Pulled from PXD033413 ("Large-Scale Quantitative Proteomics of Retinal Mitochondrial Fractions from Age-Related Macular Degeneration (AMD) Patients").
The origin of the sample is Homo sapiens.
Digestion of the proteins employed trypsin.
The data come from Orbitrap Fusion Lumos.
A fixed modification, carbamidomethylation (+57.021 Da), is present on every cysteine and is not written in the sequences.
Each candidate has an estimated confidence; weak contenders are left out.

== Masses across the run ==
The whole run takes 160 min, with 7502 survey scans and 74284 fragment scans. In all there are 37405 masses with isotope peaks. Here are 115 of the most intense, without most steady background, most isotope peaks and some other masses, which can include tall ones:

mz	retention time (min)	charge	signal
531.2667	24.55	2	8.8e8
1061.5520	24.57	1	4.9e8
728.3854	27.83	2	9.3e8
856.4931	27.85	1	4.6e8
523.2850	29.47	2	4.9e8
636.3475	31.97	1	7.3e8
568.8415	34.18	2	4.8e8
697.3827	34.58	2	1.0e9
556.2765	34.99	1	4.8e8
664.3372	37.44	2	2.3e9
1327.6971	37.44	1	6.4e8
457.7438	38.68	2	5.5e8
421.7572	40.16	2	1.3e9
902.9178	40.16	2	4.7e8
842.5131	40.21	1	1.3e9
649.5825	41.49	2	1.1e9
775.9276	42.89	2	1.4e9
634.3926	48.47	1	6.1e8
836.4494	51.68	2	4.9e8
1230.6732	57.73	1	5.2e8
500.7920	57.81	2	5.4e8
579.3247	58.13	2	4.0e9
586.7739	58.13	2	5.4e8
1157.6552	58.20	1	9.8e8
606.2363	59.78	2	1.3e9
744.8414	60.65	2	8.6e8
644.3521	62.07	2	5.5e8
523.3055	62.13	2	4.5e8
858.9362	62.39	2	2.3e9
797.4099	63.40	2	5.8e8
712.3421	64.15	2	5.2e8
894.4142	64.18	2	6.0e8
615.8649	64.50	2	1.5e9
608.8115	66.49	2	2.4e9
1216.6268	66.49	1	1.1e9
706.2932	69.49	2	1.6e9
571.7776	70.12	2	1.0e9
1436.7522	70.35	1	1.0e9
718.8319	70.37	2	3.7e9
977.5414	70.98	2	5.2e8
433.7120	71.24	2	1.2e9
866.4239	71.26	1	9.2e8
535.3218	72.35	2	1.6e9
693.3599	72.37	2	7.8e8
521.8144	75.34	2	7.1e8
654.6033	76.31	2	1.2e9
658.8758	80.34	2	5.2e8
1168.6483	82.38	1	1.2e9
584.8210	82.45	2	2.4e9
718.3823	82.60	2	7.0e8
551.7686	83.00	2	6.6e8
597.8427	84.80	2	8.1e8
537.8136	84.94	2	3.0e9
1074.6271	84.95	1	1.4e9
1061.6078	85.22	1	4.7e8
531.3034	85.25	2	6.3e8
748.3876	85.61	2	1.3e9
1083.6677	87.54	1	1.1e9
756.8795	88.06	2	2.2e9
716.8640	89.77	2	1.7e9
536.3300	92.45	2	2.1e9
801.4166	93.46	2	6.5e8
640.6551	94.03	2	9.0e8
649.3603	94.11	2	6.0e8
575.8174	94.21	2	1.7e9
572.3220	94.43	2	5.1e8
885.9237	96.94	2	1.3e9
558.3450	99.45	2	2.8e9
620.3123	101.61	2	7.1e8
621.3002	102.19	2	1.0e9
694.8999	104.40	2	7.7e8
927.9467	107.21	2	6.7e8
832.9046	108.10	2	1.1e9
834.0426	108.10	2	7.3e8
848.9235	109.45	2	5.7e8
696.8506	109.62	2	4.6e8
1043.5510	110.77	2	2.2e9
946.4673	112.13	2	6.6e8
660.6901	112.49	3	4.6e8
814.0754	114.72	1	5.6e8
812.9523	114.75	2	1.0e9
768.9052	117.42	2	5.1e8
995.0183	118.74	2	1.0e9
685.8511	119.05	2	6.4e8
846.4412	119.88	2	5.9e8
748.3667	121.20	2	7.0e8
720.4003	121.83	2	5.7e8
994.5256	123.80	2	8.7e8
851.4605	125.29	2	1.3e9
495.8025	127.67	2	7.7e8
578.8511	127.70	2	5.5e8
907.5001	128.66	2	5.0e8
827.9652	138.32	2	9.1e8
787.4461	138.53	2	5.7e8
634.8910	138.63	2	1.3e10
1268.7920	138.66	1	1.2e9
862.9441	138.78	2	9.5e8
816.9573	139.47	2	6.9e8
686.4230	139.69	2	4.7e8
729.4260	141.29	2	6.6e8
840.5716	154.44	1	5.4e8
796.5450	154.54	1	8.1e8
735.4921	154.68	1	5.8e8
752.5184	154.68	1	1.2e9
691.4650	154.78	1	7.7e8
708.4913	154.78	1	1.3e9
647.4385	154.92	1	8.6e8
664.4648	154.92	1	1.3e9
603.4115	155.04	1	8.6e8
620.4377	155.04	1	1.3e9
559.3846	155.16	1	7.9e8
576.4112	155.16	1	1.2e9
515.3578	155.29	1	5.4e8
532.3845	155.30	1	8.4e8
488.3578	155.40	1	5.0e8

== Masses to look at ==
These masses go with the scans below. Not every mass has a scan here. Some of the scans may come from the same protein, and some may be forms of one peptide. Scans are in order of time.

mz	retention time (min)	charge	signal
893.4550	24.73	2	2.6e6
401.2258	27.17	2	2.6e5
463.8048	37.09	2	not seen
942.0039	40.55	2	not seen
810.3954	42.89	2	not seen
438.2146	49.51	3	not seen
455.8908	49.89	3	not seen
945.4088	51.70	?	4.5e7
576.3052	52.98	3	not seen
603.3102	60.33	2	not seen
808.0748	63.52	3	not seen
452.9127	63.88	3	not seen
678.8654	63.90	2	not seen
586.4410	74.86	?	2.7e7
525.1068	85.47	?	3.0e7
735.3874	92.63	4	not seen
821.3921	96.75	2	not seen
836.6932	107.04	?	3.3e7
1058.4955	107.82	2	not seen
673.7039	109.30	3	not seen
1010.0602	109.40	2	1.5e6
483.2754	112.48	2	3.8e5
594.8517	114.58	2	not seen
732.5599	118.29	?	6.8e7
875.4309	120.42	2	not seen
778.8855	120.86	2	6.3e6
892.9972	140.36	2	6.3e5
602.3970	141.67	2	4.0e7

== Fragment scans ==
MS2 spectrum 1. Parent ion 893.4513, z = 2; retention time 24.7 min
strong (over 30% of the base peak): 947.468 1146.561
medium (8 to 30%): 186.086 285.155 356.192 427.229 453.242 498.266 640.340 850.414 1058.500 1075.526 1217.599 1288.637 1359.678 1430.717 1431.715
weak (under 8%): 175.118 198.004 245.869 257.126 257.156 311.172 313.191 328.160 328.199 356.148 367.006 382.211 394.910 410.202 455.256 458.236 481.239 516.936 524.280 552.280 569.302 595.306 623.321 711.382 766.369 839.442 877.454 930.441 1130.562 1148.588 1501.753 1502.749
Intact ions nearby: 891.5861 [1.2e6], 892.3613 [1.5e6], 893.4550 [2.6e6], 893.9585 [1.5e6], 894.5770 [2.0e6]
Potential peptides:
- GQVAAAAAAQPPASHGPER 99%
Protein: BAG family molecular chaperone regulator 3 (BAG3, O95817)
Annotated peaks: y9 = 947.47, y11 = 1146.56, y13 = 1288.64, y12 = 1217.60, y10 = 1075.53, y14 = 1359.68, b2 = 186.09, b4 = 356.19, b3 = 285.16, b6 = 498.27, b8 = 640.34, b5 = 427.23, y15 13C = 1431.72, y15 = 1430.72, y10-NH3 = 1058.50, y8 = 850.41, b7 = 569.30, y4 = 458.24, y9-NH3 = 930.44, b9 = 711.38, y16 13C = 1502.75, b6-NH3 = 481.24, b8-NH3 = 623.32, y16 = 1501.75, b5-NH3 = 410.20, b7-NH3 = 552.28, b10 = 839.44, y1 = 175.12, a4 = 328.20

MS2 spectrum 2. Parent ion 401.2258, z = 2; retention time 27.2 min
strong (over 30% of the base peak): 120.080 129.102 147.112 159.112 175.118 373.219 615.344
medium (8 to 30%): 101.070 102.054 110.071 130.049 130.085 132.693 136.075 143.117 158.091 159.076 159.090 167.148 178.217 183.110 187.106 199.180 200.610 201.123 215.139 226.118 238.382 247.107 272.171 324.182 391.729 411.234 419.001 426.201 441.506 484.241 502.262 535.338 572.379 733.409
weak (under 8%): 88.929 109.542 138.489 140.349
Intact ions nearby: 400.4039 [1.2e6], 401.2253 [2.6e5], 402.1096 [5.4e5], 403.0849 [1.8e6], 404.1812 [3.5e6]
Potential peptides:
- SVLEPTR 95%
Protein: Protein-L-histidine N-pros-methyltransferase (METTL9, Q9H1A3)
Annotated peaks: a2 = 159.11, y5 = 615.34, y1 = 175.12, y3 = 373.22, y4 = 502.26, b2 = 187.11, y1-NH3 = 158.09, E immonium = 102.05

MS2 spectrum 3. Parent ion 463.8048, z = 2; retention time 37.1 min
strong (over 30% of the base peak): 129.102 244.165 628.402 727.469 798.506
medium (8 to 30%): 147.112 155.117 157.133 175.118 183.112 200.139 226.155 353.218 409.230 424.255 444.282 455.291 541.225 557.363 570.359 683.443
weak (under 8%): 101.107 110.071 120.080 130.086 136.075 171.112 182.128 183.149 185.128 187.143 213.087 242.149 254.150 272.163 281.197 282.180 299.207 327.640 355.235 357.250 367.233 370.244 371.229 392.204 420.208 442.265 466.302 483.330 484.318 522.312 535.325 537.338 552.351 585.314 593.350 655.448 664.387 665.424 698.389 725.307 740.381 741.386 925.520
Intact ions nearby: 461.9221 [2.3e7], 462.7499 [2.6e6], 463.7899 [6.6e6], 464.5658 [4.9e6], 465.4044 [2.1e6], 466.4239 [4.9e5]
Potential peptides:
- KAVAISLPK 99%
Protein: Serpin H1 (SERPINH1, P50454)
Annotated peaks: y2 = 244.17, y1-H2O = 129.10, y8 = 798.51, y7 = 727.47, y6 = 628.40, prec-NH3 2+ = 455.29, b4-NH3 = 353.22, b7 = 683.44, y2-H2O = 226.16, y1 = 147.11, b2-NH3 = 183.11, b2 = 200.14, y4 = 444.28, b6 = 570.36, y5 = 557.36, AI-CO internal = 157.13, y3 = 357.25, VAIS internal = 371.23, b3 = 299.21, b5 = 483.33, b6-H2O = 552.35, AVA internal = 242.15, b3-H2O = 281.20, a1 = 101.11, b3-NH3 = 282.18, b2-H2O = 182.13, a7 = 655.45, b5-NH3 = 466.30, y1-NH3 = 130.09, y7-H2O 2+ = 355.24, b4 = 370.24, AV internal = 171.11, AI internal = 185.13

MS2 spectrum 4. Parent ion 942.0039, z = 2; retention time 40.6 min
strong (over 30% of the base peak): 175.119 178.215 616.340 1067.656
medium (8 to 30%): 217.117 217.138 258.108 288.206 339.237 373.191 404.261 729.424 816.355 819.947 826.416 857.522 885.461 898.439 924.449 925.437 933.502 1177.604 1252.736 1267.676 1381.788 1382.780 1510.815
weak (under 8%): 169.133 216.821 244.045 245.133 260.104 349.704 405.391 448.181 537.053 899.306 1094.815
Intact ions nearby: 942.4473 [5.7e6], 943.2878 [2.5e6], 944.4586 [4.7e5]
Potential peptides:
- IMQEEGQPLKLPDTKR 99%
Protein: PAT complex subunit CCDC47 (CCDC47, Q96A33)
Annotated peaks: y9 = 1067.66, y5 = 616.34, y1 = 175.12, y6 = 729.42, y11 = 1252.74, y3 = 404.26, y13 = 1510.82, prec-NH3 2+ = 933.50, y7 = 857.52, b7 = 816.36, y12 13C = 1382.78, y12 = 1381.79, b3 = 373.19, QE internal = 258.11, b11 = 1267.68, y15 2+ = 885.46, a2 = 217.14, y14 2+ = 819.95, PLK internal = 339.24, MQ internal = 260.10, b2 = 245.13

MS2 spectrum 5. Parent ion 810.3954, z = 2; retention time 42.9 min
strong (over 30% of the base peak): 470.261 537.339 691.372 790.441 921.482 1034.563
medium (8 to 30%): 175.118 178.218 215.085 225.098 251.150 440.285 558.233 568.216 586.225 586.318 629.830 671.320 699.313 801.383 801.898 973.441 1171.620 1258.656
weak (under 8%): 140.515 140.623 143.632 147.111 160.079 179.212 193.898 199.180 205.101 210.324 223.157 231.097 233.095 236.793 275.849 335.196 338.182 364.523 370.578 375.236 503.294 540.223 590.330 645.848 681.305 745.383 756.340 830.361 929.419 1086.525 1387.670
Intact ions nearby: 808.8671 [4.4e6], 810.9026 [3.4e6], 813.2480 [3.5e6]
Potential peptides:
- MTESHLMVTSQSLR 99%
Protein: DCC-interacting protein 13-beta (APPL2, Q8NEU8)
Annotated peaks: y8 = 921.48, y9 = 1034.56, y7 = 790.44, y6 = 691.37, b6 = 699.31, y10 = 1171.62, a5 = 558.23, a6 = 671.32, y1 = 175.12, b5 = 586.23, y10 2+ = 586.32, b5-H2O = 568.22, HL internal = 251.15, SH internal = 225.10, y11 2+ = 629.83, y11 = 1258.66, prec-H2O 2+ = 801.38, b2-H2O = 215.09, b7 = 830.36, y5 = 590.33, SHL internal = 338.18, b8 = 929.42, b6-H2O = 681.31, TE internal = 231.10, y3 = 375.24, a2 = 205.10, y4 = 503.29, HL-CO internal = 223.16, b2 = 233.10

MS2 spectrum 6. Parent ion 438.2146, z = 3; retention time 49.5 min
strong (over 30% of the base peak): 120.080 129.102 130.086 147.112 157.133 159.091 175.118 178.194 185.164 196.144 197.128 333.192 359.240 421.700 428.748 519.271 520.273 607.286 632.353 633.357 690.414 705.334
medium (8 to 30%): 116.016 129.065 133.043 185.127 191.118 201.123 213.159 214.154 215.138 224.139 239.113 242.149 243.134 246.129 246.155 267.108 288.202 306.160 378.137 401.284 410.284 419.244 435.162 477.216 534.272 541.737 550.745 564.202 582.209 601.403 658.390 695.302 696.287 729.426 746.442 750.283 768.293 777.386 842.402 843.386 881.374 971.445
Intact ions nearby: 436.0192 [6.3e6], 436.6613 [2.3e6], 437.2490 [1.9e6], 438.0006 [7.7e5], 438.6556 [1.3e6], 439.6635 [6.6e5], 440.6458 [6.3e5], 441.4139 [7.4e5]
Potential peptides:
- VLEEHGEWWK 99%
Protein: Tyrosine-protein kinase Lyn (LYN, P07948)
Annotated peaks: y3 = 519.27, a2 = 185.16, y5 = 705.33, y1 = 147.11, W immonium = 159.09, y6 2+ = 421.70, y1-H2O = 129.10, y9 2+ = 607.29, y1-NH3 = 130.09, y2 = 333.19, y8-H2O 2+ = 541.74, y6 = 842.40, y7-H2O 2+ = 477.22, y7 = 971.45, y8 2+ = 550.75, b2 = 213.16

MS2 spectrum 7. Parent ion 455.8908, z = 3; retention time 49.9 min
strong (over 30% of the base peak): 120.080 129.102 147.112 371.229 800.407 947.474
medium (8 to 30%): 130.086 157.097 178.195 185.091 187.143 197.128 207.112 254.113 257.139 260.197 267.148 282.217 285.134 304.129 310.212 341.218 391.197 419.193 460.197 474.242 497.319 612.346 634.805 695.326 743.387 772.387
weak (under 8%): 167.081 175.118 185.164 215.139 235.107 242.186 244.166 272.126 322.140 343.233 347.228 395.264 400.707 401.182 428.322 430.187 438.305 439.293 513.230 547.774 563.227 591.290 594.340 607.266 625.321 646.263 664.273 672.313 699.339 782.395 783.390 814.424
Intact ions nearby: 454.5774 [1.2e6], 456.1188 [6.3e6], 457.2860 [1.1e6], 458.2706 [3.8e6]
Potential peptides:
- PSSFFGMDRPPK 99%
Protein: GDP-fucose protein O-fucosyltransferase 1 (POFUT1, Q9H488)
Annotated peaks: F immonium = 120.08, y7 = 800.41, y8 = 947.47, y1-H2O = 129.10, y1 = 147.11, y5 = 612.35, SSF-H2O internal = 304.13, SF-CO internal = 207.11, a2 = 157.10, y6 = 743.39, y1-NH3 = 130.09, GMDR internal = 460.20, y8 2+ = 474.24, y4 = 497.32, b3-H2O = 254.11, b4 = 419.19, y3 = 341.22, a4 = 391.20, y11 2+ = 634.81, b2 = 185.09, SF internal = 235.11, b3 = 272.13, SSF internal = 322.14, y2 = 244.17, b9 2+ = 513.23, y7 2+ = 400.71, b4-H2O = 401.18, y7-H2O = 782.40, y10 2+ = 591.29, y9 2+ = 547.77, y5-H2O = 594.34, b2-H2O = 167.08

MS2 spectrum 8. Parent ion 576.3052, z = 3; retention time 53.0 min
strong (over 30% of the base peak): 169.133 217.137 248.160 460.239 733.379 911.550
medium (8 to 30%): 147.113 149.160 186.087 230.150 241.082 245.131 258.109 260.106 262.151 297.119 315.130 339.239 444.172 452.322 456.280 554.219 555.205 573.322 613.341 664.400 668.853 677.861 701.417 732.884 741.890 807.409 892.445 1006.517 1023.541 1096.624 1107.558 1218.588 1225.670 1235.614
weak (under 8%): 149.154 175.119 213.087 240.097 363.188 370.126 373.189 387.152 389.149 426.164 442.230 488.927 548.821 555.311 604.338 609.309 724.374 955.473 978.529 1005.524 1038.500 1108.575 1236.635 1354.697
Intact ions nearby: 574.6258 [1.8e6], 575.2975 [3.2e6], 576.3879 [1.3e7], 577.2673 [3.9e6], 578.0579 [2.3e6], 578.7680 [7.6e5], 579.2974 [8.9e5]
Against scan 4, the neutral mass is about 156.10 Da lighter. Shared peaks include that scan's b2 and b3. Moved by the same mass: that scan's y3 to 248.16 (y2 here), y5 to 460.24 (y4 here), y6 to 573.32 (y5 here), y7 to 701.42 (y6 here), y9 to 911.55 (y8 here).
Potential peptides:
- IMQEEGQPLKLPDTK 99%
Protein: PAT complex subunit CCDC47 (CCDC47, Q96A33)
Annotated peaks: a2 = 217.14, y2 = 248.16, y8 = 911.55, y4 = 460.24, y13-NH3 2+ = 733.38, y13 2+ = 741.89, y12 2+ = 677.86, y5 = 573.32, y13-H2O 2+ = 732.88, PLK internal = 339.24, y14 2+ = 807.41, y1 = 147.11, b2 = 245.13, MQ internal = 260.11, y8 2+ = 456.28, y6 = 701.42, y11 2+ = 613.34, y10 = 1096.62, y2-H2O = 230.15, QE internal = 258.11, PLKL internal = 452.32, PLKLPD internal = 664.40, EGQ internal = 315.13, GQ internal = 186.09, QEEG internal = 444.17, y11 = 1225.67, EGQ-H2O internal = 297.12, y12-H2O 2+ = 668.85, PD internal = 213.09, y10 2+ = 548.82, QE-H2O internal = 240.10, y5-H2O = 555.31, MQE internal = 389.15, y4-H2O = 442.23, b3 = 373.19, y3 = 363.19, QEE internal = 387.15, y11-H2O 2+ = 604.34

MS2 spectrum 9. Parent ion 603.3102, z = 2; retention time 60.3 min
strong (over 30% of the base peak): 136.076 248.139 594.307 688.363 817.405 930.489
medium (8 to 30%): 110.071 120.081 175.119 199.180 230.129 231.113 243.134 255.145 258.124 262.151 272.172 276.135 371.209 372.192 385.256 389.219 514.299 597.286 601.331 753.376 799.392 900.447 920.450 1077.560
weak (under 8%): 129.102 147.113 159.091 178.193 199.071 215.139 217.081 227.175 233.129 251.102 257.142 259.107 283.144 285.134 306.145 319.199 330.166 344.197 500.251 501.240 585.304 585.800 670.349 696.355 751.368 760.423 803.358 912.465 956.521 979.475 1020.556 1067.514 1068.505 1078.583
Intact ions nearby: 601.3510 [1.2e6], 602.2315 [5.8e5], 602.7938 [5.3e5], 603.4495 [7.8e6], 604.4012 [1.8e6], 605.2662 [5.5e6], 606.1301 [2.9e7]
Potential peptides:
- QFLESSELPR 99%
Protein: Sorting nexin-2 (SNX2, O60749)
Annotated peaks: y8 = 930.49, y6 = 688.36, y7 = 817.41, prec-H2O 2+ = 594.31, a2 = 248.14, y5 = 601.33, y2 = 272.17, b2-H2O = 258.12, b2 = 276.14, y7-H2O = 799.39, y3 = 385.26, y9 = 1077.56, y1 = 175.12, b3-NH3 = 372.19, F immonium = 120.08, b3 = 389.22, LE internal = 243.13, y2-NH3 = 255.15, b3-H2O = 371.21, y4 = 514.30, b4-H2O = 500.25, LE-CO internal = 215.14, b7-H2O = 803.36, y6-H2O = 670.35, b2-NH3 = 259.11, ES-H2O internal = 199.07, LES internal = 330.17, ES internal = 217.08

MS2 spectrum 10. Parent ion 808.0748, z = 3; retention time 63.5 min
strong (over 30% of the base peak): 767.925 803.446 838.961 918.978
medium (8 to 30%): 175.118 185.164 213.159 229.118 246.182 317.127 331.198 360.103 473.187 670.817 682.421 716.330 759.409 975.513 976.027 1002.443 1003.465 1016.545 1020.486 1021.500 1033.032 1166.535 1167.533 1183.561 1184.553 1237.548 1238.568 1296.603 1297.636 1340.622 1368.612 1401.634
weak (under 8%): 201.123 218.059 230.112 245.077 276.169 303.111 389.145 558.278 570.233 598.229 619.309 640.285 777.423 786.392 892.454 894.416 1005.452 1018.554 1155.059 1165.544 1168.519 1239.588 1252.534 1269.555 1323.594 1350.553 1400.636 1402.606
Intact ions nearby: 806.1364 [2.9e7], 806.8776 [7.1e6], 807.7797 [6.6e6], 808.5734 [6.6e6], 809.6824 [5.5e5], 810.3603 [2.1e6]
Potential peptides:
- LDEDLCAAPANGGNVSRPPVTLR 90%
Protein: Poly(rC)-binding protein 4 (PCBP4, P57723)
Annotated peaks: y15 2+ = 767.93, y18 2+ = 918.98, y17 2+ = 838.96, y16 2+ = 803.45, y19 2+ = 975.51, y1 = 175.12, b2 = 229.12, b4 = 473.19, DED internal = 360.10, y6 = 682.42, y20 2+ = 1033.03, y15-NH3 2+ = 759.41, a2 = 201.12, DE internal = 245.08, DLC internal = 389.15, y22 2+ = 1155.06, CAA internal = 303.11

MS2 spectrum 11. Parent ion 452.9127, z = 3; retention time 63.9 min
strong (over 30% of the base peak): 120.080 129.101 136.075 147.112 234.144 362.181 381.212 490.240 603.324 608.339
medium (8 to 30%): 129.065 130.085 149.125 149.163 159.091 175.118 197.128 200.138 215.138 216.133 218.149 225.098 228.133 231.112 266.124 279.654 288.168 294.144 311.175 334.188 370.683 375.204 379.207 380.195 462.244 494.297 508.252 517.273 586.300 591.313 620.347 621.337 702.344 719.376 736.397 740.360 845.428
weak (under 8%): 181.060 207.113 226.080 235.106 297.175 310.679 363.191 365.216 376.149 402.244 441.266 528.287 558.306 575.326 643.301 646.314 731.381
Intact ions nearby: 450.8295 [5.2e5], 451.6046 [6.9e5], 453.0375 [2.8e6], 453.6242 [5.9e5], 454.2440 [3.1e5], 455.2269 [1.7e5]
Potential peptides:
- ELHQLQNLFSK 99%
Protein: GPI ethanolamine phosphate transferase 3, catalytic subunit (PIGO, Q8TEQ8)
Annotated peaks: b4-H2O = 490.24, y2 = 234.14, y3 = 381.21, F immonium = 120.08, b3-H2O = 362.18, b5-H2O = 603.32, y5 = 608.34, y1-H2O = 129.10, y1 = 147.11, b4 = 508.25, LHQ internal = 379.21, y1-NH3 = 130.09, b5 = 621.34, NL-CO internal = 200.14, y4 = 494.30, y5-NH3 = 591.31, y6-NH3 = 719.38, y2-H2O = 216.13, HQ internal = 266.12, NL internal = 228.13, b6 2+ = 375.20, b3 = 380.20, b7-H2O = 845.43, a2 = 215.14, y6 = 736.40, b5 2+ = 311.18, FS-CO internal = 207.11, b6-H2O = 731.38, FS internal = 235.11

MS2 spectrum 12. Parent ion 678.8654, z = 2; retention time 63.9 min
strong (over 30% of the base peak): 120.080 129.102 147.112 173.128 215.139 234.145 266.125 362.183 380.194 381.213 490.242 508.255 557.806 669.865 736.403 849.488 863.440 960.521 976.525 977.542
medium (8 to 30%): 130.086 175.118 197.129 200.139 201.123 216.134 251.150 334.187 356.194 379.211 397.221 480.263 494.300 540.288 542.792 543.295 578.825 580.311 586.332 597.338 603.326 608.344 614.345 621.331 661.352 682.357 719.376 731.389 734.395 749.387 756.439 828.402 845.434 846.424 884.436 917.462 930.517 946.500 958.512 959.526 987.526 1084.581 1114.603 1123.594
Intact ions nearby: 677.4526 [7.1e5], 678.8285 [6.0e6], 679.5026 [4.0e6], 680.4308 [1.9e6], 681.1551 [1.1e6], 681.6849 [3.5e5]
Same neutral mass as scan 11, in a different charge state and at about the same time. Shared peaks include that scan's b4, b5, y1, y2, y3, y4, y5 and y6.
Potential peptides:
- ELHQLQNLFSK 99%
Protein: GPI ethanolamine phosphate transferase 3, catalytic subunit (PIGO, Q8TEQ8)
Annotated peaks: y9 2+ = 557.81, y2 = 234.15, y8 = 977.54, y7 = 849.49, b3 = 380.19, prec-H2O 2+ = 669.87, y3 = 381.21, y1 = 147.11, b3-H2O = 362.18, F immonium = 120.08, y1-H2O = 129.10, y8-NH3 = 960.52, b7 = 863.44, b4-H2O = 490.24, y6 = 736.40, b8 = 976.53, b4 = 508.26, a2 = 215.14, HQ internal = 266.13, y8-H2O = 959.53, y1-NH3 = 130.09, y9 = 1114.60, b5 = 621.33, y5 = 608.34, LHQ internal = 379.21, y2-H2O = 216.13, b7-H2O = 845.43, b7-NH3 = 846.42, b8-H2O = 958.51, b5-H2O = 603.33, LQN internal = 356.19, b6 = 749.39, y6-NH3 = 719.38, b9 = 1123.59, y4 = 494.30, b6-H2O = 731.39, y10 2+ = 614.35, y8-H2O 2+ = 480.26, LH internal = 251.15
Apparently also in the isolation window: TGIPGSSGLGSPLGR [z=2] - y1 = 175.12, y6 = 586.33, y8 = 756.44, y11 = 987.53, y12 = 1084.58

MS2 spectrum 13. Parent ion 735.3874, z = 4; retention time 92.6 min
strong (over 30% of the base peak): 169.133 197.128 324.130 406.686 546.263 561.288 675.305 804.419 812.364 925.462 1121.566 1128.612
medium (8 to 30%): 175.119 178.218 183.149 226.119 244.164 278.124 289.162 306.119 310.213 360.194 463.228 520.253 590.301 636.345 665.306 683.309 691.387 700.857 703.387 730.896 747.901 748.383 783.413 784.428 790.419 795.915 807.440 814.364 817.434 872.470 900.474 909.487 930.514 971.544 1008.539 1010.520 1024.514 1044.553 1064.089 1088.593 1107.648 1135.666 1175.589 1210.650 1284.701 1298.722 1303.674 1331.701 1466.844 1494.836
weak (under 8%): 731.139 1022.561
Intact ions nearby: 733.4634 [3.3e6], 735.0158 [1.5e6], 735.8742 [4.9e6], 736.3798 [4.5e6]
Potential peptides:
- EGHPVYPQLRPGYIPIPVLHEGAENR 98%
Protein: BAG family molecular chaperone regulator 3 (BAG3, O95817)
Annotated peaks: y10 = 1121.57, b3 = 324.13, y7 = 812.36, y10 2+ = 561.29, b14 2+ = 804.42, y6 = 675.31, PV-CO internal = 169.13, y5 = 546.26, PV internal = 197.13, y20 2+ = 1128.61, y7 2+ = 406.69, b3-H2O = 306.12, y2 = 289.16, b22 3+ = 817.43, b16 2+ = 909.49, y9 = 1024.51, b16-H2O 2+ = 900.47, y23 3+ = 872.47, y8 2+ = 463.23, b6 = 683.31, IPV internal = 310.21, b6-H2O = 665.31, y1 = 175.12, b5 = 520.25, PVY internal = 360.19, b19 2+ = 1064.09, PQ internal = 226.12

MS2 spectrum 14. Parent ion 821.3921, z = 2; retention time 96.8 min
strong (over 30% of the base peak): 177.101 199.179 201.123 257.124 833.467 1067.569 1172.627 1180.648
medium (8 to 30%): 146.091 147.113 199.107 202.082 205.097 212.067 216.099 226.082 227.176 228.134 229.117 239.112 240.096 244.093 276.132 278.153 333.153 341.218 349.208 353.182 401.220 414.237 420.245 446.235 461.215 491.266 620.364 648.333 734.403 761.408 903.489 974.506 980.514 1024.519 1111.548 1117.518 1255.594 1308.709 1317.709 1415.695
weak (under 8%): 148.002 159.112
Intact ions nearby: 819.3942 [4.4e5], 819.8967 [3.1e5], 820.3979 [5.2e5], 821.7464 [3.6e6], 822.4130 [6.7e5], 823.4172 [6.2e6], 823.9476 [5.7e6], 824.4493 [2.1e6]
Potential peptides:
- DLGTGSSGFTIDNVMK 90%
Protein: Centrosomal protein of 104 kDa (CEP104, O60308)
Annotated peaks: a2 = 201.12, y9 = 1024.52, b2 = 229.12, y10 = 1111.55, y1 = 147.11, y2 = 278.15, y12 = 1255.59, y4 = 491.27
Apparently also in the isolation window: GFQQISFVNSIATTK [z=2] - b2 = 205.10, b3 = 333.15, y3 = 349.21, y4 = 420.25, b4 = 461.22, y6 = 620.36, y7 = 734.40, y8 = 833.47, y10 = 1067.57, y12 = 1308.71

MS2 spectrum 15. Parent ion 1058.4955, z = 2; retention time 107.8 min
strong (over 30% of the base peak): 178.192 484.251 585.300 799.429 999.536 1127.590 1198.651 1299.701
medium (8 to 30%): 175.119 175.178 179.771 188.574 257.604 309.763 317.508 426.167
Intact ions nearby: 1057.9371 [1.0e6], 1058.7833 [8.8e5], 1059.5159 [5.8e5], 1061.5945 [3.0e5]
Potential peptides:
- YFDDEFTAQSITITPPDR 99%
Protein: RAC-beta serine/threonine-protein kinase (AKT2, P31751)
Annotated peaks: y4 = 484.25, y5 = 585.30, y7 = 799.43, y10 = 1127.59, y9 = 999.54, y11 = 1198.65, y12 = 1299.70, y1 = 175.12, b3 = 426.17

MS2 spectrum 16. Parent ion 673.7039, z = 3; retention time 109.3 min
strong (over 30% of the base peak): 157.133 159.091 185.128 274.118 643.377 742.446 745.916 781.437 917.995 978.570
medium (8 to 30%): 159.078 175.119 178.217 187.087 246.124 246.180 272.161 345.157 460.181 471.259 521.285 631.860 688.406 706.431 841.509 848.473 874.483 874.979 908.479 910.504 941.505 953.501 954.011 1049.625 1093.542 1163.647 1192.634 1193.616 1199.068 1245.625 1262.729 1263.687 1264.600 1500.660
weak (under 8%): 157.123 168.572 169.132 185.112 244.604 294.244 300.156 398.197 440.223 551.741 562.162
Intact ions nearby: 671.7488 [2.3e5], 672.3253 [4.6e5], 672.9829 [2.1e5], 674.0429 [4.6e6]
Potential peptides:
- IASWADLVNAHVVPGSGVVK 99%
Protein: Uridine 5'-monophosphate synthase (UMPS, P11172)
Annotated peaks: y7 = 643.38, y16 2+ = 781.44, a2 = 157.13, y8 = 742.45, b2 = 185.13, W immonium = 159.09, y15 2+ = 745.92, SW internal = 274.12, y18 2+ = 918.00, y10 = 978.57, y12 = 1163.65, SW-CO internal = 246.12, y14 2+ = 688.41, y9 = 841.51, y2 = 246.18, y19 2+ 13C = 954.01, y17 2+ 13C = 874.98, y17 2+ = 874.48, y19 2+ = 953.50, ASW internal = 345.16, y11 = 1049.63, y13 2+ = 631.86, y13 = 1262.73, SWAD internal = 460.18, b3 = 272.16, AS internal = 159.08, ADL internal = 300.16, b4-H2O = 440.22

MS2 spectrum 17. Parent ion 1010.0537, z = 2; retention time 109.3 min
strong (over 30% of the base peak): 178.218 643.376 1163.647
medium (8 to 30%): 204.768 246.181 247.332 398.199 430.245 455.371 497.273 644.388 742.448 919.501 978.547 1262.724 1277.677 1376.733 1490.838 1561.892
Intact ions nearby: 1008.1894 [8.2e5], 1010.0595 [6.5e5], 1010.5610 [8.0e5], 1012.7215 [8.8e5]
Same neutral mass as scan 16, at another charge and at about the same time. The peaks in common include scan 16's y2, y7, y8, y12 and y13.
Potential peptides:
- IASWADLVNAHVVPGSGVVK 90%
Protein: Uridine 5'-monophosphate synthase (UMPS, P11172)
Annotated peaks: y7 = 643.38, y12 = 1163.65, y8 = 742.45, b13 = 1376.73, y15 = 1490.84, y2 = 246.18, PGSGVV internal = 497.27, b12 = 1277.68, y13 = 1262.72, y16 = 1561.89

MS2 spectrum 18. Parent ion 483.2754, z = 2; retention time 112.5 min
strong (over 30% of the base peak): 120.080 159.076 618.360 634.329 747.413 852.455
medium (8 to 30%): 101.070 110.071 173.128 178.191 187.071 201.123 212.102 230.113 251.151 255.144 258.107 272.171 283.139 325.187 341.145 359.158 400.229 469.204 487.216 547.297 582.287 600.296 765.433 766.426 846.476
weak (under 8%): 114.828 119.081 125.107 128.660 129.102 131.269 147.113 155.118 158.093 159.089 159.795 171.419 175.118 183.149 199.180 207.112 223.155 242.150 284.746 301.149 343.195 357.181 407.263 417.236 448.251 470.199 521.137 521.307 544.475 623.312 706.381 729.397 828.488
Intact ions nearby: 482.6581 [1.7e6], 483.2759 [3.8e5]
Potential peptides:
- LSFPNLFK 99%
Protein: AP-5 complex subunit zeta-1 (AP5Z1, O43299)
Annotated peaks: F immonium = 120.08, y5 = 618.36, y7 = 852.46, y6 = 765.43, a2 = 173.13, b2 = 201.12, PNL internal = 325.19, y1-H2O = 129.10, y1 = 147.11, y4 = 521.31, y3 = 407.26
Apparently also in the isolation window: DAATQLVLSFQPR [z=3] - y1 = 175.12, b2 = 187.07, b3 = 258.11, y2 = 272.17, b4 = 359.16, y3 = 400.23, b5 = 487.22, y4 = 547.30, b6 = 600.30, y5 = 634.33, y6 = 747.41, y7 = 846.48

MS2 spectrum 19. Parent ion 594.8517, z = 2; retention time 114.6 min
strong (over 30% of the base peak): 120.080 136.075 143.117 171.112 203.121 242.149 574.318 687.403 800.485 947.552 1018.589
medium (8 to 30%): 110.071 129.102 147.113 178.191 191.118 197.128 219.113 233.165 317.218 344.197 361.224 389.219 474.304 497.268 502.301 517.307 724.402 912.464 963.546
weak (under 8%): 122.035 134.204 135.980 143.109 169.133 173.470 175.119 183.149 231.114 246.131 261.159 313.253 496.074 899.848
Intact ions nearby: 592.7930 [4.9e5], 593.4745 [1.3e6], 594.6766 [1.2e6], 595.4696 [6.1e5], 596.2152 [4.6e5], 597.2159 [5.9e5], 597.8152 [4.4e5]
Potential peptides:
- GLAFILGAEGIK 99%
Protein: Brefeldin A-inhibited guanine nucleotide-exchange protein 3 (ARFGEF3, Q5TH69)
Annotated peaks: y7 = 687.40, y6 = 574.32, y8 = 800.49, b3 = 242.15, a2 = 143.12, y9 = 947.55, b2 = 171.11, F immonium = 120.08, y10 = 1018.59, b4 = 389.22, y3 = 317.22, a4 = 361.22, AF internal = 219.11, AF-CO internal = 191.12, b5 = 502.30, y1 = 147.11, a5 = 474.30, FI-CO internal = 233.17, y1-H2O = 129.10, FI internal = 261.16

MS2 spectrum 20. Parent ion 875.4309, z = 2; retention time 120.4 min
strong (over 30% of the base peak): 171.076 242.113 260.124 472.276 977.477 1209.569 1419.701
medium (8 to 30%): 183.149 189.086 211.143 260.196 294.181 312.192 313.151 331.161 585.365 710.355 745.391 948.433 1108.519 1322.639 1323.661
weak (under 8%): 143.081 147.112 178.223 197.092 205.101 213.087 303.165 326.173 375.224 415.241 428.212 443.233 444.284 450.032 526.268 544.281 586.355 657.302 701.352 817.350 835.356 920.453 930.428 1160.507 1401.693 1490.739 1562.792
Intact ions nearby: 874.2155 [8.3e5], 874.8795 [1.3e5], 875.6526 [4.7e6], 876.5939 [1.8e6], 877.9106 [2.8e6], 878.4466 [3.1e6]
Potential peptides:
- STAAPLTMTMCLPDLK 99%
Protein: GDP-fucose protein O-fucosyltransferase 1 (POFUT1, Q9H488)
Annotated peaks: b3-H2O = 242.11, y12 = 1419.70, y4 = 472.28, y10 = 1209.57, b3 = 260.12, y8 = 977.48, b2-H2O = 171.08, y9 = 1108.52, PL-CO internal = 183.15, b4 = 331.16, y12 2+ = 710.36, y2 = 260.20, y6 = 745.39, PLT internal = 312.19, y5 = 585.37, PL internal = 211.14, y11 = 1322.64, b4-H2O = 313.15, PLT-H2O internal = 294.18, b2 = 189.09, a4 = 303.17, y12-H2O = 1401.69, y3 = 375.22, PLTMT internal = 544.28, y1 = 147.11, y12-H2O 2+ = 701.35, LPD internal = 326.17, y13 = 1490.74, AA internal = 143.08, b5 = 428.21, PLTM internal = 443.23, PD internal = 213.09

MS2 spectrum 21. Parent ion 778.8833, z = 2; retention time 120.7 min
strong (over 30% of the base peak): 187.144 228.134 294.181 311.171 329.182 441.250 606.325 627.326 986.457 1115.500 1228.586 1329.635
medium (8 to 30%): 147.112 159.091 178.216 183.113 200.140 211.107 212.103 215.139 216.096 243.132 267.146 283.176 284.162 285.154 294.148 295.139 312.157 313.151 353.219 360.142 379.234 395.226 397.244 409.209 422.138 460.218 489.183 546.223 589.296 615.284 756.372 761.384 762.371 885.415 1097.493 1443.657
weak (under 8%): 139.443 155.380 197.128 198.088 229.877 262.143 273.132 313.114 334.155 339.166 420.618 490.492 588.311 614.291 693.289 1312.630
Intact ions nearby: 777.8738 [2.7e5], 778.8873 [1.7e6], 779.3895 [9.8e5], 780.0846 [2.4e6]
Potential peptides:
- LNTLETEEWFFK 99%
Protein: Tyrosine-protein kinase Lyn (LYN, P07948)
Annotated peaks: y8 = 1115.50, b2 = 228.13, y7 = 986.46, b3 = 329.18, y9 = 1228.59, b3-H2O = 311.17, y10 = 1329.64, y3 = 441.25, TL-CO internal = 187.14, y4 = 627.33, y2 = 294.18, y8-H2O = 1097.49, b2-NH3 = 211.11, y5 = 756.37, y6 = 885.42, y1 = 147.11, a2 = 200.14, TL internal = 215.14, ETE internal = 360.14, NT internal = 216.10, LE internal = 243.13, b3-NH3 = 312.16, W immonium = 159.09, y11 = 1443.66, ETEE internal = 489.18, TL-H2O internal = 197.13, NT-H2O internal = 198.09, WF internal = 334.16

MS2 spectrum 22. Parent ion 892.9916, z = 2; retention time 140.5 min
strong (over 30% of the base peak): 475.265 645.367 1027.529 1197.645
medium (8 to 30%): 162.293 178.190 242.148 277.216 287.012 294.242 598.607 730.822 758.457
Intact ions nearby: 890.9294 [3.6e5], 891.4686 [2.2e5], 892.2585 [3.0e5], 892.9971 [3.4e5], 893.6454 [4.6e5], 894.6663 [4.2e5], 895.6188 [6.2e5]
Potential peptides:
- [-17.0265]-QILHLGLPWGNVAVER 90%
Protein: Bridge-like lipid transfer protein family member 2 (BLTP2, Q14667)
Annotated peaks: y9 = 1027.53, y11 = 1197.65, b4 = 475.27, b6 = 645.37, b7 = 758.46

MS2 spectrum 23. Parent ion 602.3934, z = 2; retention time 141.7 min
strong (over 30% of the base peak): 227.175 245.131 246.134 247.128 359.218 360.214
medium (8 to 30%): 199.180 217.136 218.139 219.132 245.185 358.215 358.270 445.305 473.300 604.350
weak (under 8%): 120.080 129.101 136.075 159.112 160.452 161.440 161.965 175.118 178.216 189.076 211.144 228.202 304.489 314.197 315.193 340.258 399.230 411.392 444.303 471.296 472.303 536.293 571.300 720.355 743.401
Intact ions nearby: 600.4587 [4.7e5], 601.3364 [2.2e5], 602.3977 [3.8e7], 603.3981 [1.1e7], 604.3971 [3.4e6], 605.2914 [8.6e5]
Potential peptides: unidentified

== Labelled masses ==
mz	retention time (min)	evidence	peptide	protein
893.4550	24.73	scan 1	GQVAAAAAAQPPASHGPER	BAG3
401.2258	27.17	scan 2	SVLEPTR	METTL9
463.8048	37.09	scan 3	KAVAISLPK	SERPINH1
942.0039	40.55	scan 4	IMQEEGQPLKLPDTKR	CCDC47
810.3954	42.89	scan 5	MTESHLMVTSQSLR	APPL2
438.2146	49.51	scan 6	VLEEHGEWWK	LYN
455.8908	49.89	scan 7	PSSFFGMDRPPK	POFUT1
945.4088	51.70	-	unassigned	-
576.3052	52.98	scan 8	IMQEEGQPLKLPDTK	CCDC47
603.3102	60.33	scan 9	QFLESSELPR	SNX2
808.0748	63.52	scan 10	LDEDLCAAPANGGNVSRPPVTLR	PCBP4
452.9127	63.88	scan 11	ELHQLQNLFSK	PIGO
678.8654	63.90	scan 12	ELHQLQNLFSK	PIGO
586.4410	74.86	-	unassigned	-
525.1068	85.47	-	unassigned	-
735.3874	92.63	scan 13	EGHPVYPQLRPGYIPIPVLHEGAENR	BAG3
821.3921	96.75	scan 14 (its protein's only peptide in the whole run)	DLGTGSSGFTIDNVMK	CEP104 (rests on one peptide)
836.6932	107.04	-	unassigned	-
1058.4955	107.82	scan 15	YFDDEFTAQSITITPPDR	AKT2
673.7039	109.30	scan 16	IASWADLVNAHVVPGSGVVK	UMPS
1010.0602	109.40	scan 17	IASWADLVNAHVVPGSGVVK	UMPS
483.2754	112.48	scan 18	LSFPNLFK	AP5Z1
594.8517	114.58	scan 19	GLAFILGAEGIK	ARFGEF3
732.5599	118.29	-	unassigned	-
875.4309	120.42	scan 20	STAAPLTMTMCLPDLK	POFUT1
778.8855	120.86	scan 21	LNTLETEEWFFK	LYN
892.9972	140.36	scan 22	[-17.0265]-QILHLGLPWGNVAVER	BLTP2
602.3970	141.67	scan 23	unassigned	-

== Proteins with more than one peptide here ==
- Scans 1 and 13: 2 peptides of BAG family molecular chaperone regulator 3 (BAG3, O95817). These scans cover residues 81-106 and 152-170 of its 575 residues.
- Scans 4 and 8: 2 peptides of PAT complex subunit CCDC47 (CCDC47, Q96A33). These scans cover residues 342-357 of its 483 residues.
- Scans 6 and 21: 2 peptides of Tyrosine-protein kinase Lyn (LYN, P07948). These scans cover residues 92-101 and 121-132 of its 512 residues.
- Scans 7 and 20: 2 peptides of GDP-fucose protein O-fucosyltransferase 1 (POFUT1, Q9H488). These scans cover residues 273-288 and 372-383 of its 388 residues.